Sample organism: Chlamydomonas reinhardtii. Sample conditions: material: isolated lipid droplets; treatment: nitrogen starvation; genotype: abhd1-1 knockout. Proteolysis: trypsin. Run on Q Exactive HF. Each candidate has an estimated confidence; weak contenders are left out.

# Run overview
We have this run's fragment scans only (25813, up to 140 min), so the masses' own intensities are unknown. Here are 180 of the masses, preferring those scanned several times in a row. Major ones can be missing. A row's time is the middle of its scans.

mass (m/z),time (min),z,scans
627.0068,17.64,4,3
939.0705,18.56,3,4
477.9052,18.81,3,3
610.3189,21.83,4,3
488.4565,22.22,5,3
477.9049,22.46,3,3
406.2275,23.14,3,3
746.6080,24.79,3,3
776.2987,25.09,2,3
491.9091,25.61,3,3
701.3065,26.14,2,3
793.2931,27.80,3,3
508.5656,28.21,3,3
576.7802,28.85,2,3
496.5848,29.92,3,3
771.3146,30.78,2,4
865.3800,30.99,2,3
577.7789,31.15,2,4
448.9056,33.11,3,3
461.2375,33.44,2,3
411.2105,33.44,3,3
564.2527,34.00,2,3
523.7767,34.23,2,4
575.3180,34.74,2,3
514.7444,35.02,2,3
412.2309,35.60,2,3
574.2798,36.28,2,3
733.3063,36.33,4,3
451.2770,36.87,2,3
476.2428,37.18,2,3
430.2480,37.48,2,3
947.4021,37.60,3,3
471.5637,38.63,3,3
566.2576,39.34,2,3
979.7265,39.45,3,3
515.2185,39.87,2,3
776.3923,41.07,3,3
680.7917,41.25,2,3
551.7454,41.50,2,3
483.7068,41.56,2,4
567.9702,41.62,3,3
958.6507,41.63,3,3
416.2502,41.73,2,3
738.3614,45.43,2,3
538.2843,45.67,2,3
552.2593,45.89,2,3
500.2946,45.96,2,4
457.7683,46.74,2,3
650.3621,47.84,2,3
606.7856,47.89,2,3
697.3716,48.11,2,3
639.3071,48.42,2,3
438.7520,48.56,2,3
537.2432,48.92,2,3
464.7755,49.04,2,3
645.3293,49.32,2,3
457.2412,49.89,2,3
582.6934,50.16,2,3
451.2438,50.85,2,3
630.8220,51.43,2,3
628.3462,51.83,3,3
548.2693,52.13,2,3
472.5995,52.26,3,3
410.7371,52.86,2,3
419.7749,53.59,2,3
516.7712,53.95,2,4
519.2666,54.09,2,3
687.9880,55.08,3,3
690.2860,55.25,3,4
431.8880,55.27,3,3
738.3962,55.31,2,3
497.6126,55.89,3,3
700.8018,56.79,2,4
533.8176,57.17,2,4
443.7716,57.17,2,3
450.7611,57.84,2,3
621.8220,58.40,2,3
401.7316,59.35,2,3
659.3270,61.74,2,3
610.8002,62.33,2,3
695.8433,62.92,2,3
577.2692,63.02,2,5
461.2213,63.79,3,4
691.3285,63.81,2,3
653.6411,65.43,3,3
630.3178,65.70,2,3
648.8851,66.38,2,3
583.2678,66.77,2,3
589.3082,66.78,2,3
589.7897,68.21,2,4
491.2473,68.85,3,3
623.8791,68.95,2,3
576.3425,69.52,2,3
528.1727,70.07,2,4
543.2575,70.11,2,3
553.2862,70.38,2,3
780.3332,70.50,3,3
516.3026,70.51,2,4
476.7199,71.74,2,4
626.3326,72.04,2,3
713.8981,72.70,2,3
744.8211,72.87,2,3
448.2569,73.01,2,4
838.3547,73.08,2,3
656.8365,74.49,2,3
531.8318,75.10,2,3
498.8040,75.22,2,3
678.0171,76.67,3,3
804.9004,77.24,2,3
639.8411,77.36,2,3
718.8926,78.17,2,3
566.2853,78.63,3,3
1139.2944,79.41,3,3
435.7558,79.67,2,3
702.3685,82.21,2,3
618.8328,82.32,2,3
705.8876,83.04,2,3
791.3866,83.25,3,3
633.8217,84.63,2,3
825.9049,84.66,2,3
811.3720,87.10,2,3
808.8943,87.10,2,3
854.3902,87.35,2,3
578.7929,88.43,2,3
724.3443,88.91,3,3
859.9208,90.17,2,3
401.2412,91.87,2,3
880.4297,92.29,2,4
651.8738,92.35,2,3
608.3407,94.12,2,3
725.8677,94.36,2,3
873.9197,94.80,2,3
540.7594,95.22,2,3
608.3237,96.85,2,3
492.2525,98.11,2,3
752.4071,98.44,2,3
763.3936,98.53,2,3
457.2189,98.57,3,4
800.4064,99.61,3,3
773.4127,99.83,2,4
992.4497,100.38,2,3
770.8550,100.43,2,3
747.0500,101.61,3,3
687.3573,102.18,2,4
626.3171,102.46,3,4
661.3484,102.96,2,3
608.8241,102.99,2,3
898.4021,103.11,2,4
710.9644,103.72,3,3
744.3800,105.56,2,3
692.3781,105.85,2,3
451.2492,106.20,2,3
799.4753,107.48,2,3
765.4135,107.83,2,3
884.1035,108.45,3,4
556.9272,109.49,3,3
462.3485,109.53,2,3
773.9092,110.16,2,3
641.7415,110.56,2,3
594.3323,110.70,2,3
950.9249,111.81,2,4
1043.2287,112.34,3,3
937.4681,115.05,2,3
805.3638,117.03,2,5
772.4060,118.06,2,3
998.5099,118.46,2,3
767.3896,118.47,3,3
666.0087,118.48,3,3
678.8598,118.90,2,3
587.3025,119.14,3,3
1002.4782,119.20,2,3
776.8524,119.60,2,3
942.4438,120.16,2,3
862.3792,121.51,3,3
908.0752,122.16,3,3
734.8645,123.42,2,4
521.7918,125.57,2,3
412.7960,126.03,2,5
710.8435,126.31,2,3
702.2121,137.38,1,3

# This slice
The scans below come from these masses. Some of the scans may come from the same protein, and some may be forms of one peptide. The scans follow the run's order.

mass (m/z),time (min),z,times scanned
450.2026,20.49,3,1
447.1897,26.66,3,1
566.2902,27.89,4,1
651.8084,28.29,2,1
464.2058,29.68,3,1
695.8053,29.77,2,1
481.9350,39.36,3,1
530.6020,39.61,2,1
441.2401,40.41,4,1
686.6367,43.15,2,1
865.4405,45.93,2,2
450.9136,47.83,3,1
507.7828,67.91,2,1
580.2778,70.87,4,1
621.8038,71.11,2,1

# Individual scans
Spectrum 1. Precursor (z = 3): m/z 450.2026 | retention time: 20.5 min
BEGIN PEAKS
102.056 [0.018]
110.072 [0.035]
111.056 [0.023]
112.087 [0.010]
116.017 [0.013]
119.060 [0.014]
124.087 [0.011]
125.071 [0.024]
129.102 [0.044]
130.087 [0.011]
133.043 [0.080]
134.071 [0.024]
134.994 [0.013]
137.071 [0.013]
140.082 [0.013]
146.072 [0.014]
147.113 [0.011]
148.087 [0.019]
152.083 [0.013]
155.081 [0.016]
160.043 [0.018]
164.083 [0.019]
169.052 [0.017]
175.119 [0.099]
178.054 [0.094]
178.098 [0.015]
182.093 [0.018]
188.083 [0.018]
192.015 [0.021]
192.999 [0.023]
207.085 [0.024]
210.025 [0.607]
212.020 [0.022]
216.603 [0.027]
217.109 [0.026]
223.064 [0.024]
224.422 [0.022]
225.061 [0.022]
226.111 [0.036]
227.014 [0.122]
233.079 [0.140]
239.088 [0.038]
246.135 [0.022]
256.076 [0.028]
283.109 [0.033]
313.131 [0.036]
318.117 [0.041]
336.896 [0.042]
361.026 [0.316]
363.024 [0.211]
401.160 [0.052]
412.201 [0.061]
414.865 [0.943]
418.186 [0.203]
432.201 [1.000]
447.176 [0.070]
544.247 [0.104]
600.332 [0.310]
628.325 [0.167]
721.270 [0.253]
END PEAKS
Peptide call: C(cam)TRPIC(cam)EPC(cam)R
Match confidence: 0.90
Alternative assignments: none found
Annotation: 175.119 is y1; 432.201 is y3; 216.603 is y3^2; 721.270 is y5; 418.186 is b3; 628.325 is b5; 318.117 is y2-NH3; 401.160 is b3-NH3; 133.043 is a1; 102.056 is immonium E; 112.087 is immonium R-NH3

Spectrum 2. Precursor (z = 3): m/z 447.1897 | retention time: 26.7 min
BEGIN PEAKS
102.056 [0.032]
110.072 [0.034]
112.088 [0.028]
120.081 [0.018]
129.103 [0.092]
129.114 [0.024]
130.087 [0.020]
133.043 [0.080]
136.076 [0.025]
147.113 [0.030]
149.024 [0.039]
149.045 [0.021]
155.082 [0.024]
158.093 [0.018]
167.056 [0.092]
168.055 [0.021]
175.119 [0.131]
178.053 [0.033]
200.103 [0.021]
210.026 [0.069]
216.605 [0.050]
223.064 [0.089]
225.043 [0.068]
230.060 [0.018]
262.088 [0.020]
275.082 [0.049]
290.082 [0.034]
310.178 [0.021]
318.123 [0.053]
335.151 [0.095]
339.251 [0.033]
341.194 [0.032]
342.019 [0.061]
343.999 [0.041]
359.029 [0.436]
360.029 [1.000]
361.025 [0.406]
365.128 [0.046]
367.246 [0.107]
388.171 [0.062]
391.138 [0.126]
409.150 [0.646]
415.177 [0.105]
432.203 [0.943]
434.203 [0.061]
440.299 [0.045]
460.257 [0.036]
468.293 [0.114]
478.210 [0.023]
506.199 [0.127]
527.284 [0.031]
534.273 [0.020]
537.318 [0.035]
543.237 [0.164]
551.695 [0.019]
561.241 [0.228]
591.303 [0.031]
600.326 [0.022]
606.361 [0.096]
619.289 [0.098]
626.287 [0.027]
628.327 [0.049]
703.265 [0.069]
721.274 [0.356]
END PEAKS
Compared with scan 1, the neutral mass is about 9.04 Da lighter. Shared peaks include scan 1's y1, y3, y3^2 and y5. Moved by the same mass: that scan's b3 to 409.150, b5 to 619.289.
Peptide call: C(triox)TRPIC(cam)EPC(cam)R
Match confidence: 0.85
Alternative assignments: other [0.15]
Annotation: 175.119 is y1; 335.151 is y2; 432.203 is y3; 216.605 is y3^2; 561.241 is y4; 721.274 is y5; 409.150 is b3; 506.199 is b4; 619.289 is b5; 158.093 is y1-NH3; 318.123 is y2-NH3; 415.177 is y3-NH3; 543.237 is y4-H2O; 703.265 is y5-H2O; 391.138 is b3-H2O; 478.210 is a4; 262.088 is internal-C(cam)E-CO; 290.082 is internal-C(cam)E; 367.246 is internal-RPI; 468.293 is internal-TRPI; 102.056 is immonium E; 112.088 is immonium R-NH3; 129.114 is immonium R; 133.043 is immonium C(cam)

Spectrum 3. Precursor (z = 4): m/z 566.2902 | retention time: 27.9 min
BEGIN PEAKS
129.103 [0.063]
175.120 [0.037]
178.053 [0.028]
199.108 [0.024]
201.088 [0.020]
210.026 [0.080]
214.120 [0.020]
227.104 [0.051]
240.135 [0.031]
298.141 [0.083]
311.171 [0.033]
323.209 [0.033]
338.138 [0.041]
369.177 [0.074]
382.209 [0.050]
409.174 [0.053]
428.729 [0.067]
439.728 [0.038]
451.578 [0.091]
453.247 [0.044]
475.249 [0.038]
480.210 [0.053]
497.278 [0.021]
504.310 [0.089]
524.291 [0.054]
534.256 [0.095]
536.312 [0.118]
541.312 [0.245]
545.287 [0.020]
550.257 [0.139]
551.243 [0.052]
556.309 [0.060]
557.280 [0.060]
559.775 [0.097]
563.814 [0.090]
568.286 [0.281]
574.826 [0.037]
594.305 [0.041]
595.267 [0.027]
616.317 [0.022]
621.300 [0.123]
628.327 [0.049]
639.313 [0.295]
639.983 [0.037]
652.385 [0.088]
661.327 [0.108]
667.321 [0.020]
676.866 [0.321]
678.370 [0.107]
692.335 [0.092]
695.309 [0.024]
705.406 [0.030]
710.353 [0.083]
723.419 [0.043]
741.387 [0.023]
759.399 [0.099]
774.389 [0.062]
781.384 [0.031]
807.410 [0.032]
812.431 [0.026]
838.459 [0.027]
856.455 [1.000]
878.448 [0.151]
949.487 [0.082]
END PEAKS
Peptide call: QEPAAAAAAEPEAAKPPKGSGKAD
Match confidence: 0.90
Alternative assignments: none found
Annotation: 534.256 is y6; 759.399 is y8; 856.455 is y9; 428.729 is y9^2; 563.814 is y12^2; 628.327 is y13^2; 676.866 is y14^2; 451.578 is y14^3; 741.387 is y15^2; 812.431 is y17^2; 639.313 is b7; 710.353 is b8; 781.384 is b9; 338.138 is b3-NH3; 409.174 is b4-NH3; 480.210 is b5-NH3; 550.257 is b6-H2O; 551.243 is b6-NH3; 621.300 is b7-H2O; 692.335 is b8-H2O; 199.108 is internal-EP-CO; 201.088 is internal-AE; 214.120 is internal-AAA; 227.104 is internal-EP; 240.135 is internal-PAA; 298.141 is internal-EPA; 311.171 is internal-PAAA; 323.209 is internal-KPP; 369.177 is internal-EPAA; 382.209 is internal-PAAAA; 453.247 is internal-PAAAAA

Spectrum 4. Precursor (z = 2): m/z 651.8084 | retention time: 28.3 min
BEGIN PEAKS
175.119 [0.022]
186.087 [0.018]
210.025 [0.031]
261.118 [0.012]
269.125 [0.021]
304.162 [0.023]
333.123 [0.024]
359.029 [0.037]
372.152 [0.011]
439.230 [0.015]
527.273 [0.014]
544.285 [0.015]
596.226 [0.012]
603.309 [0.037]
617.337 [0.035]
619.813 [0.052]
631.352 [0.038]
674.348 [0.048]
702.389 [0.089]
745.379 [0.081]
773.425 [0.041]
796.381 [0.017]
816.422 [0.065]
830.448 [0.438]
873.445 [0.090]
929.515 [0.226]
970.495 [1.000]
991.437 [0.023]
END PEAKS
Peptide call: NAM(ox)PGAAAAVEER
Match confidence: 0.99
Alternative assignments: none found
Annotation: 175.119 is y1; 304.162 is y2; 603.309 is y5; 674.348 is y6; 745.379 is y7; 816.422 is y8; 873.445 is y9; 970.495 is y10; 186.087 is b2; 333.123 is b3; 269.125 is b3-CH4SO; 619.813 is p-CH4SO^2; 439.230 is internal-PGAAAA

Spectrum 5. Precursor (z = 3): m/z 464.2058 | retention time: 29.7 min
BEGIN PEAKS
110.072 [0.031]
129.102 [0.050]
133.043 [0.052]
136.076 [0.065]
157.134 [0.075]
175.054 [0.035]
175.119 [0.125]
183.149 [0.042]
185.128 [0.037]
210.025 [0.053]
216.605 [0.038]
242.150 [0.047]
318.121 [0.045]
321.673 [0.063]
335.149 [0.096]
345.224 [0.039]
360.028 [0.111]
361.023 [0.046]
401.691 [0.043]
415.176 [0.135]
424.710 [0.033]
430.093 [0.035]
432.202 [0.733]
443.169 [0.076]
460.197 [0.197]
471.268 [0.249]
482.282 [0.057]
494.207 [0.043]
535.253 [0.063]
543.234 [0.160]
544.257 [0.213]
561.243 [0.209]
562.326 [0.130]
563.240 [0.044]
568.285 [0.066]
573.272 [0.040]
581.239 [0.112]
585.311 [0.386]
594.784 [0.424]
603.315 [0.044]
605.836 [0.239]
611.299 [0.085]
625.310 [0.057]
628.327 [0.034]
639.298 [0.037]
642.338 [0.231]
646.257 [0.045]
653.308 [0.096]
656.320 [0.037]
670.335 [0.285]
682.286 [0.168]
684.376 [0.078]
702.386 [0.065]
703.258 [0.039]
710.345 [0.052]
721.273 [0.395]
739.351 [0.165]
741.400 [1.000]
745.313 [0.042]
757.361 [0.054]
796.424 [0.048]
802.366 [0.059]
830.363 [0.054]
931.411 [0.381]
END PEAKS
Against scan 1, this peptide measures about 42.01 Da heavier. Shared peaks include scan 1's y1, y3, y3^2 and y5. Moved by the same mass: scan 1's b3 to 460.197, b5 to 670.335.
Peptide call: (ac)-C(cam)TRPIC(cam)EPC(cam)R
Match confidence: 0.90
Alternative assignments: none found
Annotation: 175.119 is y1; 335.149 is y2; 432.202 is y3; 216.605 is y3^2; 561.243 is y4; 721.273 is y5; 931.411 is y7; 544.257 is y8^2; 594.784 is y9^2; 460.197 is b3; 670.335 is b5; 830.363 is b6; 318.121 is y2-NH3; 415.176 is y3-NH3; 543.234 is y4-H2O; 703.258 is y5-H2O; 535.253 is y8-H2O^2; 443.169 is b3-NH3; 653.308 is b5-NH3; 175.054 is a1; 642.338 is a5; 802.366 is a6; 133.043 is immonium C(cam)

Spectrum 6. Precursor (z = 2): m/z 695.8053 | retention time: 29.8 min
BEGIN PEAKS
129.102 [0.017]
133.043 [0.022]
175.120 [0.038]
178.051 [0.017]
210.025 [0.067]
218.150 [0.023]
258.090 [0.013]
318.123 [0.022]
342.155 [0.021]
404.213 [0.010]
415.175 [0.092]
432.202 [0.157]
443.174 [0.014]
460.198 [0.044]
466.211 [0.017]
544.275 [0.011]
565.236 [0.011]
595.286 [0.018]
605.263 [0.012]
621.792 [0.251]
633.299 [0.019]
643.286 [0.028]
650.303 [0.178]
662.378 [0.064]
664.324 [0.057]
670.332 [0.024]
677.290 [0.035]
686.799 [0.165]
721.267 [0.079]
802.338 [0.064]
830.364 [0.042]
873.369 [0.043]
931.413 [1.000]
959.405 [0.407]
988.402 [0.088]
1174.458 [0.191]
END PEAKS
The same neutral mass as scan 5, in a different charge state and at about the same time. Shared peaks include that scan's b3, b5, b6, y1, y3, y5 and y7.
Peptide call: (ac)-C(cam)TRPIC(cam)EPC(cam)R
Match confidence: 0.90
Alternative assignments: none found
Annotation: 175.120 is y1; 432.202 is y3; 721.267 is y5; 931.413 is y7; 466.211 is y7^2; 460.198 is b3; 670.332 is b5; 830.364 is b6; 959.405 is b7; 318.123 is y2-NH3; 415.175 is y3-NH3; 443.174 is b3-NH3; 686.799 is p-H2O^2; 258.090 is internal-PC(cam); 133.043 is immonium C(cam)

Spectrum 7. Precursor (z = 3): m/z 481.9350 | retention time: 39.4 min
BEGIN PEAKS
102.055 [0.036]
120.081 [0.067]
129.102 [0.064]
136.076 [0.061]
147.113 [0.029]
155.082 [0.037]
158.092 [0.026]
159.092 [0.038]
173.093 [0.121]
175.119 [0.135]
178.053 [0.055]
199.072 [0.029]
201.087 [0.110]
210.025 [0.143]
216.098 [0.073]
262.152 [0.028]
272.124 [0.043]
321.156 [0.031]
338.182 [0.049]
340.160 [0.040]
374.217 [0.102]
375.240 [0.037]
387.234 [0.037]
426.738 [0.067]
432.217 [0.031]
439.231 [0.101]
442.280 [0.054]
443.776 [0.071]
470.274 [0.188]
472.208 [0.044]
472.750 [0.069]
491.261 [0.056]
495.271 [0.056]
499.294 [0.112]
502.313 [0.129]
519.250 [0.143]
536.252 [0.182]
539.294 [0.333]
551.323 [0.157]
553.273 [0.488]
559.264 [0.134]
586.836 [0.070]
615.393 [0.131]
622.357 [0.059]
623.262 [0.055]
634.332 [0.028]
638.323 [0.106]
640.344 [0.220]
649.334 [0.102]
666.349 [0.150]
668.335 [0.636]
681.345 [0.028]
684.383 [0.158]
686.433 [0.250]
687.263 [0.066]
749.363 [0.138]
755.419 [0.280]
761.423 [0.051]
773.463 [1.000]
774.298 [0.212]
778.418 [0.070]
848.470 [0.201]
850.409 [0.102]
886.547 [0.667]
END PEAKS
Peptide call: AEAASQLSALKAQR
Match confidence: 0.99
Alternative assignments: none found
Annotation: 175.119 is y1; 374.217 is y3; 502.313 is y4; 615.393 is y5; 686.433 is y6; 773.463 is y7; 387.234 is y7^2; 886.547 is y8; 443.776 is y8^2; 551.323 is y10^2; 586.836 is y11^2; 622.357 is y12^2; 201.087 is b2; 272.124 is b3; 158.092 is y1-NH3; 499.294 is y9-NH3^2; 173.093 is a2; 102.055 is immonium E

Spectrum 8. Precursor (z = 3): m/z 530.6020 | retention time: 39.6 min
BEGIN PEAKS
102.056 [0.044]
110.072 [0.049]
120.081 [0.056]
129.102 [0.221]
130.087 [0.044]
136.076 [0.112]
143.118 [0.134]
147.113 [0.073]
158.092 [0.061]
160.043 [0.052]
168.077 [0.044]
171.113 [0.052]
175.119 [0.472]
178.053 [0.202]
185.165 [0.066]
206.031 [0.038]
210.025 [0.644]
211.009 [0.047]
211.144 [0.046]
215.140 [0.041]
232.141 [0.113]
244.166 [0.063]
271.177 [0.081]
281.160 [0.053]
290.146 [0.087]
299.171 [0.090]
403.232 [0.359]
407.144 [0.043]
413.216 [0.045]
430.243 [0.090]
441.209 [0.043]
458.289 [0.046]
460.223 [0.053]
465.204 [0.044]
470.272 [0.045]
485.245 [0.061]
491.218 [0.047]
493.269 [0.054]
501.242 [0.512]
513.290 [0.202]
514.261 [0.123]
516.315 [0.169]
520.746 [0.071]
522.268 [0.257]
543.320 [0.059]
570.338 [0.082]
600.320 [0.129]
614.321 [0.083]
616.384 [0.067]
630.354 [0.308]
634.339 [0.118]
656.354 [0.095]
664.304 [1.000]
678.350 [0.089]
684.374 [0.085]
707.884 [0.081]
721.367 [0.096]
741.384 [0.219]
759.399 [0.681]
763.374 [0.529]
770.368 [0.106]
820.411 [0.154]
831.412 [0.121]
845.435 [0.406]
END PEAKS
Peptide call: GLKQEQM(ox)ENILDR
Match confidence: 0.99
Alternative assignments: none found
Annotation: 175.119 is y1; 290.146 is y2; 403.232 is y3; 516.315 is y4; 630.354 is y5; 759.399 is y6; 171.113 is b2; 684.374 is b6; 831.412 is b7; 158.092 is y1-NH3; 741.384 is y6-H2O; 143.118 is a2; 514.261 is internal-KQEQ; 102.056 is immonium E

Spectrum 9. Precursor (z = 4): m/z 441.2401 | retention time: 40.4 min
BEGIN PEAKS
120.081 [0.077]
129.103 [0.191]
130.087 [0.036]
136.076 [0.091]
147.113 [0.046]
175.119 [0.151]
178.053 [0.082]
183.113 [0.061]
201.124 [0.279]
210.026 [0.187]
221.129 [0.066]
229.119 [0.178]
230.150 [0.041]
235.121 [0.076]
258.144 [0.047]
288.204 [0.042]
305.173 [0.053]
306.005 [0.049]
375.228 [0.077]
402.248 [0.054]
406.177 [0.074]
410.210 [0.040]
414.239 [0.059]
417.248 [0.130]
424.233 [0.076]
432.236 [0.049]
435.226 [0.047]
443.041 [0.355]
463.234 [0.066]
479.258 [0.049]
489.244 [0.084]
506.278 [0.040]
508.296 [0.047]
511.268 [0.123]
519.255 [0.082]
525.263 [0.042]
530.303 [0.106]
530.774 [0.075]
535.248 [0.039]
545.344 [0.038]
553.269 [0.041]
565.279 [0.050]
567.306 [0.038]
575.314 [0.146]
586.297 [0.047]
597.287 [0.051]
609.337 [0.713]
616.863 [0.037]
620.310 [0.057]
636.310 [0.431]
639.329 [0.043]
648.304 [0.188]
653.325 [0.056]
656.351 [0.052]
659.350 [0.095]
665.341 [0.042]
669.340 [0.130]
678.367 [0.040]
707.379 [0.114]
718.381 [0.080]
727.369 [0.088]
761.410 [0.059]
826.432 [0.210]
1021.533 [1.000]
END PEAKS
Peptide call: VEVPSTKPSEVPHVEK
Match confidence: 0.90
Alternative assignments: none found
Annotation: 147.113 is y1; 375.228 is y3; 609.337 is y5; 305.173 is y5^2; 1021.533 is y9; 511.268 is y9^2; 575.314 is y10^2; 229.119 is b2; 129.103 is y1-H2O; 130.087 is y1-NH3; 258.144 is y2-H2O; 519.255 is b10-NH3^2; 201.124 is a2; 414.239 is internal-PSTK; 463.234 is internal-EVPH

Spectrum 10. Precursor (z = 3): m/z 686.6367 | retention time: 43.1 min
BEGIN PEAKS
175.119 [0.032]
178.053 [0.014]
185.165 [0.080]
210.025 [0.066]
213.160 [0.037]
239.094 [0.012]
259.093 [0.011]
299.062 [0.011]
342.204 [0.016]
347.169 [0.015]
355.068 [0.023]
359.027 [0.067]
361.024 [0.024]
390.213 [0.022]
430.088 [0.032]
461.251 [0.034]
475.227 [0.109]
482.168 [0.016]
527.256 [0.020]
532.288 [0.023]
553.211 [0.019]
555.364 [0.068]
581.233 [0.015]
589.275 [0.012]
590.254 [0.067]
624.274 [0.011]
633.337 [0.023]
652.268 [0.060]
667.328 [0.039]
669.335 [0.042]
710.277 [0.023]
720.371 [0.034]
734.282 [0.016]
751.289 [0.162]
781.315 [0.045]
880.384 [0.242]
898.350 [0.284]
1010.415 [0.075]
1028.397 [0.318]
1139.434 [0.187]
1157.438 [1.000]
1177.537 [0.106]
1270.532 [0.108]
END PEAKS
Peptide call: VADNDHVEPAEC(cam)STAAGWK isolated at M+1
Match confidence: 0.90
Alternative assignments: none found
Annotation: 390.213 is y3; 461.251 is y4; 532.288 is y5; 633.337 is y6; 720.371 is y7; 1177.537 is y11; 589.275 is y11^2; 652.268 is b6; 880.384 is b8; 624.274 is a6

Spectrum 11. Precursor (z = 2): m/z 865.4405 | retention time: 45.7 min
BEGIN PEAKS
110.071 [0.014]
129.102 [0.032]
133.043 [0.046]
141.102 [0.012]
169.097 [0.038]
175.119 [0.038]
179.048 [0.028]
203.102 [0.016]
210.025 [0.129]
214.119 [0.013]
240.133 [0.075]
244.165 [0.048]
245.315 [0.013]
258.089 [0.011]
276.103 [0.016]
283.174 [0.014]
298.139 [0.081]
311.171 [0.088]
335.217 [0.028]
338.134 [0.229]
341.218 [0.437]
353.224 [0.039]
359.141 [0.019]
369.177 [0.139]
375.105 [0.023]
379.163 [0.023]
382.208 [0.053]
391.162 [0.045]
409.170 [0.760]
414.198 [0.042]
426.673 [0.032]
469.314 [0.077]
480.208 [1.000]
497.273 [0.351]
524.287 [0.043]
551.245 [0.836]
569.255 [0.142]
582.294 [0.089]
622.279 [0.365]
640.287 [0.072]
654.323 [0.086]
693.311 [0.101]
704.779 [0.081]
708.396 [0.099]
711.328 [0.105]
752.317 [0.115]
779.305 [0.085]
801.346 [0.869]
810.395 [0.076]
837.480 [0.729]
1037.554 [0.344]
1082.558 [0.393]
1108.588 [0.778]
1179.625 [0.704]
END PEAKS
Peptide call: (pyro)-QEPAAAAAAEPEAAKPPK
Match confidence: 0.99
Alternative assignments: none found
Annotation: 244.165 is y2; 341.218 is y3; 469.314 is y4; 837.480 is y8; 1037.554 is y10; 1108.588 is y11; 1179.625 is y12; 338.134 is b3; 409.170 is b4; 480.208 is b5; 551.245 is b6; 622.279 is b7; 693.311 is b8; 129.102 is y1-H2O; 391.162 is b4-H2O; 141.102 is internal-PA-CO; 169.097 is internal-PA; 214.119 is internal-AAA; 240.133 is internal-PAA; 298.139 is internal-EPA; 311.171 is internal-PAAA; 369.177 is internal-EPAA; 382.208 is internal-PAAAA; 497.273 is internal-PEAAK

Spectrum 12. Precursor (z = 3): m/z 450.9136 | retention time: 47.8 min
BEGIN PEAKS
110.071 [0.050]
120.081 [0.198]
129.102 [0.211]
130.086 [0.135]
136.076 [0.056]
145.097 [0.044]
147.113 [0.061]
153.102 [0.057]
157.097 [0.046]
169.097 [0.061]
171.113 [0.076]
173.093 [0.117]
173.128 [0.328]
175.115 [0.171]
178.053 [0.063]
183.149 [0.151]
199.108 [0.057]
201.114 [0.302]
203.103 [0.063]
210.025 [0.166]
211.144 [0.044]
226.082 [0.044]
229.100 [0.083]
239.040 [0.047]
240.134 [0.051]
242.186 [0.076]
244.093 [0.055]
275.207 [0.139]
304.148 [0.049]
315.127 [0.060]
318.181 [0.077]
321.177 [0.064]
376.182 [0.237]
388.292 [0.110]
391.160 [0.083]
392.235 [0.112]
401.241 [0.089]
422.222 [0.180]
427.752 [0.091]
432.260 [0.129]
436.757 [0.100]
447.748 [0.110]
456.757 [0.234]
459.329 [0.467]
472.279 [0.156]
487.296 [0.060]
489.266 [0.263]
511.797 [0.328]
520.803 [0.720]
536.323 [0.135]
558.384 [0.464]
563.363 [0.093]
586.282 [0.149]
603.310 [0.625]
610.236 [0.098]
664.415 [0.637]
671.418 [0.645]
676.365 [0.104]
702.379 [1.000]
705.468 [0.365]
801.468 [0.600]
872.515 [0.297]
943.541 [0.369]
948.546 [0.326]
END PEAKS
Peptide call: (pyro)-QAQPAAQTQRLR
Match confidence: 0.90
Alternative assignments: none found
Annotation: 801.468 is y6; 401.241 is y6^2; 872.515 is y7; 436.757 is y7^2; 943.541 is y8; 472.279 is y8^2; 520.803 is y9^2; 392.235 is y6-H2O^2; 427.752 is y7-H2O^2; 511.797 is y9-H2O^2; 391.160 is b4-NH3; 240.134 is internal-PAA

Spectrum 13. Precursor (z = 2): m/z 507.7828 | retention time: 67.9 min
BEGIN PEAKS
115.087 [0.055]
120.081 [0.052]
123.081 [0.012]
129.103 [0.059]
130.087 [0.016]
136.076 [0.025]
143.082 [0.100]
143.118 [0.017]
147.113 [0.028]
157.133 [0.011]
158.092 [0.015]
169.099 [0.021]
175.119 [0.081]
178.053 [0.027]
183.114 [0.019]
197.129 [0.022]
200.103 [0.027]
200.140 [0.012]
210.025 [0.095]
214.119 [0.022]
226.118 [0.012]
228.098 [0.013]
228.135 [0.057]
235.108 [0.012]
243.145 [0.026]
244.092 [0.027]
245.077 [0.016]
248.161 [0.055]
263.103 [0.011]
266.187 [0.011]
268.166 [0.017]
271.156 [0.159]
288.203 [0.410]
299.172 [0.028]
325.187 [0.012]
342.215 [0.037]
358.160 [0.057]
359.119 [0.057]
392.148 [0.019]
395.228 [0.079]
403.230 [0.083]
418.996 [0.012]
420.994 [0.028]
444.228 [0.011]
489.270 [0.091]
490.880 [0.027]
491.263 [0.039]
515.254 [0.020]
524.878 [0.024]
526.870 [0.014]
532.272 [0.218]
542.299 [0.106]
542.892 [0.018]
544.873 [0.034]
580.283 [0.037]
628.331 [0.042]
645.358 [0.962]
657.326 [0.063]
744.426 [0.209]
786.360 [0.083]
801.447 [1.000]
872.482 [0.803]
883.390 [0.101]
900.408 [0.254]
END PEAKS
Peptide call: AAAGVLEDLR
Match confidence: 0.99
Alternative assignments: none found
Annotation: 175.119 is y1; 288.203 is y2; 403.230 is y3; 532.272 is y4; 645.358 is y5; 744.426 is y6; 801.447 is y7; 872.482 is y8; 143.082 is b2; 214.119 is b3; 158.092 is y1-NH3; 628.331 is y5-NH3; 115.087 is a2; 200.103 is internal-AAG; 245.077 is internal-ED; 299.172 is internal-AAGV; 358.160 is internal-LED
Probably mixed in: INEDFFTK (2+), giving 147.113 is y1; 228.135 is b2; 248.161 is y2; 395.228 is y3; 542.299 is y4; 657.326 is y5; 900.408 is y7

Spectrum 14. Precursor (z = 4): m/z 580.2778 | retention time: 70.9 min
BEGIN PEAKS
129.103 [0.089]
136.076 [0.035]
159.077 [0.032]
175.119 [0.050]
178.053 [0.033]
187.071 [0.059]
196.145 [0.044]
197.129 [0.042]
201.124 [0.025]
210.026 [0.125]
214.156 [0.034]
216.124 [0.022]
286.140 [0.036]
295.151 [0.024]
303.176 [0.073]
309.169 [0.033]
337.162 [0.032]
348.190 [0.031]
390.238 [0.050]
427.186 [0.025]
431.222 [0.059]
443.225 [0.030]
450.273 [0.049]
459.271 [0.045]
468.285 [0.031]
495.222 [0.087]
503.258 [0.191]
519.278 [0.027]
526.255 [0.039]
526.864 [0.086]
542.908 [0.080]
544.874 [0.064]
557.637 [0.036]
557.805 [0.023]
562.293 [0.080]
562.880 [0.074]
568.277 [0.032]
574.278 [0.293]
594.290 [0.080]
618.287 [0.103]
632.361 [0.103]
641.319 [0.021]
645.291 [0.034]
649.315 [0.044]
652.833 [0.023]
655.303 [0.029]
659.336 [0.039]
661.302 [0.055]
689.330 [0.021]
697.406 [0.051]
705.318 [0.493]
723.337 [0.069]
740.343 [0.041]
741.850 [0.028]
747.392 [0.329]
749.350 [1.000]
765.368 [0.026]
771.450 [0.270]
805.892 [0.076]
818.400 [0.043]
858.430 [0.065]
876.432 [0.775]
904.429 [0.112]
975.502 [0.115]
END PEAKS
Peptide call: AKQDM(ox)AC(cam)LLKEYQEVM(ox)NSK
Match confidence: 0.90
Alternative assignments: none found
Annotation: 348.190 is y3; 495.222 is y4; 594.290 is y5; 723.337 is y6; 443.225 is b4; 661.302 is b6; 652.833 is b11^2; 129.103 is y1-H2O; 659.336 is y6-CH4SO; 705.318 is y6-H2O; 136.076 is immonium Y

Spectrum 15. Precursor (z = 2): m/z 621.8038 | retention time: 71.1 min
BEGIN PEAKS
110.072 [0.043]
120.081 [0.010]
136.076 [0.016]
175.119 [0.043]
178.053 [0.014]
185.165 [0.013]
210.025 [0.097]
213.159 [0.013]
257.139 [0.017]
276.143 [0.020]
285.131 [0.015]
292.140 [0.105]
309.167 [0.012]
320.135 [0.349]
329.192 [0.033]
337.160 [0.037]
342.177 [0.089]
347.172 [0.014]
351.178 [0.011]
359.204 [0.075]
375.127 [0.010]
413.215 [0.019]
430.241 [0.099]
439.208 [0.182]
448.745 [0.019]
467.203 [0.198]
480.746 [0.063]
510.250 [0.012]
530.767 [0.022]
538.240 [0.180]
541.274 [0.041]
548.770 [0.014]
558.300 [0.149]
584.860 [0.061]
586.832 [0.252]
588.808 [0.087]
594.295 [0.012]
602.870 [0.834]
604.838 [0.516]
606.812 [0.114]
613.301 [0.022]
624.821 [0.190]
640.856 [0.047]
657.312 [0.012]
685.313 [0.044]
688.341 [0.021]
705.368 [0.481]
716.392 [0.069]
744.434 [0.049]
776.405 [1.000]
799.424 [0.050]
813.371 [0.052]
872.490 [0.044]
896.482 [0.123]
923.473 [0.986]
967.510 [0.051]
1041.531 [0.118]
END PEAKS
Peptide call: (pyro)-QAHFAFQAPSR
Match confidence: 0.99
Alternative assignments: none found
Annotation: 175.119 is y1; 359.204 is y3; 430.241 is y4; 558.300 is y5; 705.368 is y6; 776.405 is y7; 923.473 is y8; 530.767 is y9^2; 320.135 is b3; 467.203 is b4; 538.240 is b5; 685.313 is b6; 813.371 is b7; 342.177 is y3-NH3; 413.215 is y4-NH3; 541.274 is y5-NH3; 688.341 is y6-NH3; 292.140 is a3; 439.208 is a4; 657.312 is a6; 347.172 is internal-AFQ; 110.072 is immonium H; 120.081 is immonium F

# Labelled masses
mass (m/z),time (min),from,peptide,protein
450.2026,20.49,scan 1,C(cam)TRPIC(cam)EPC(cam)R,-
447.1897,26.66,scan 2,C(triox)TRPIC(cam)EPC(cam)R,-
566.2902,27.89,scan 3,QEPAAAAAAEPEAAKPPKGSGKAD,VOC domain-containing protein (A0A2K3DJD6)
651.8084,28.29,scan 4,NAM(ox)PGAAAAVEER,CPKG1
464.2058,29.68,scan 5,(ac)-C(cam)TRPIC(cam)EPC(cam)R,-
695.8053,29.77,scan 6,(ac)-C(cam)TRPIC(cam)EPC(cam)R,-
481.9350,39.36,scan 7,AEAASQLSALKAQR,Uncharacterized protein (A8IHW6)
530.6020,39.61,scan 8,GLKQEQM(ox)ENILDR,CPKG1
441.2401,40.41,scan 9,VEVPSTKPSEVPHVEK,CPKG1
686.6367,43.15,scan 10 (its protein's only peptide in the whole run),VADNDHVEPAEC(cam)STAAGWK isolated at M+1,Uncharacterized protein (A8II65) (rests on one peptide)
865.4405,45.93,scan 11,(pyro)-QEPAAAAAAEPEAAKPPK,VOC domain-containing protein (A0A2K3DJD6)
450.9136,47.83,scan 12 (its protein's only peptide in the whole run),(pyro)-QAQPAAQTQRLR,Uncharacterized protein (A8J8T6) (rests on one peptide)
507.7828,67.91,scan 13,AAAGVLEDLR,Uncharacterized protein (A8IHW6)
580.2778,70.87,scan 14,AKQDM(ox)AC(cam)LLKEYQEVM(ox)NSK,-
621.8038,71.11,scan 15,(pyro)-QAHFAFQAPSR,VOC domain-containing protein (A0A2K3DJD6)

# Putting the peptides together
- Scans 3, 11 and 15: 3 peptides of VOC domain-containing protein (CHLRE_07g325728v5, A0A2K3DJD6). These scans cover residues 76-86 and 175-198 of its 198 residues.
- Scans 4, 8 and 9: 3 peptides of cGMP-dependent protein kinase (CPKG1, Q695H0). These scans cover residues 43-58, 430-442 and 681-693 of its 1027 residues.
- Scans 7 and 13: 2 peptides of Uncharacterized protein (CHLRE_10g444800v5, A8IHW6). These scans cover residues 209-218 and 231-244 of its 259 residues.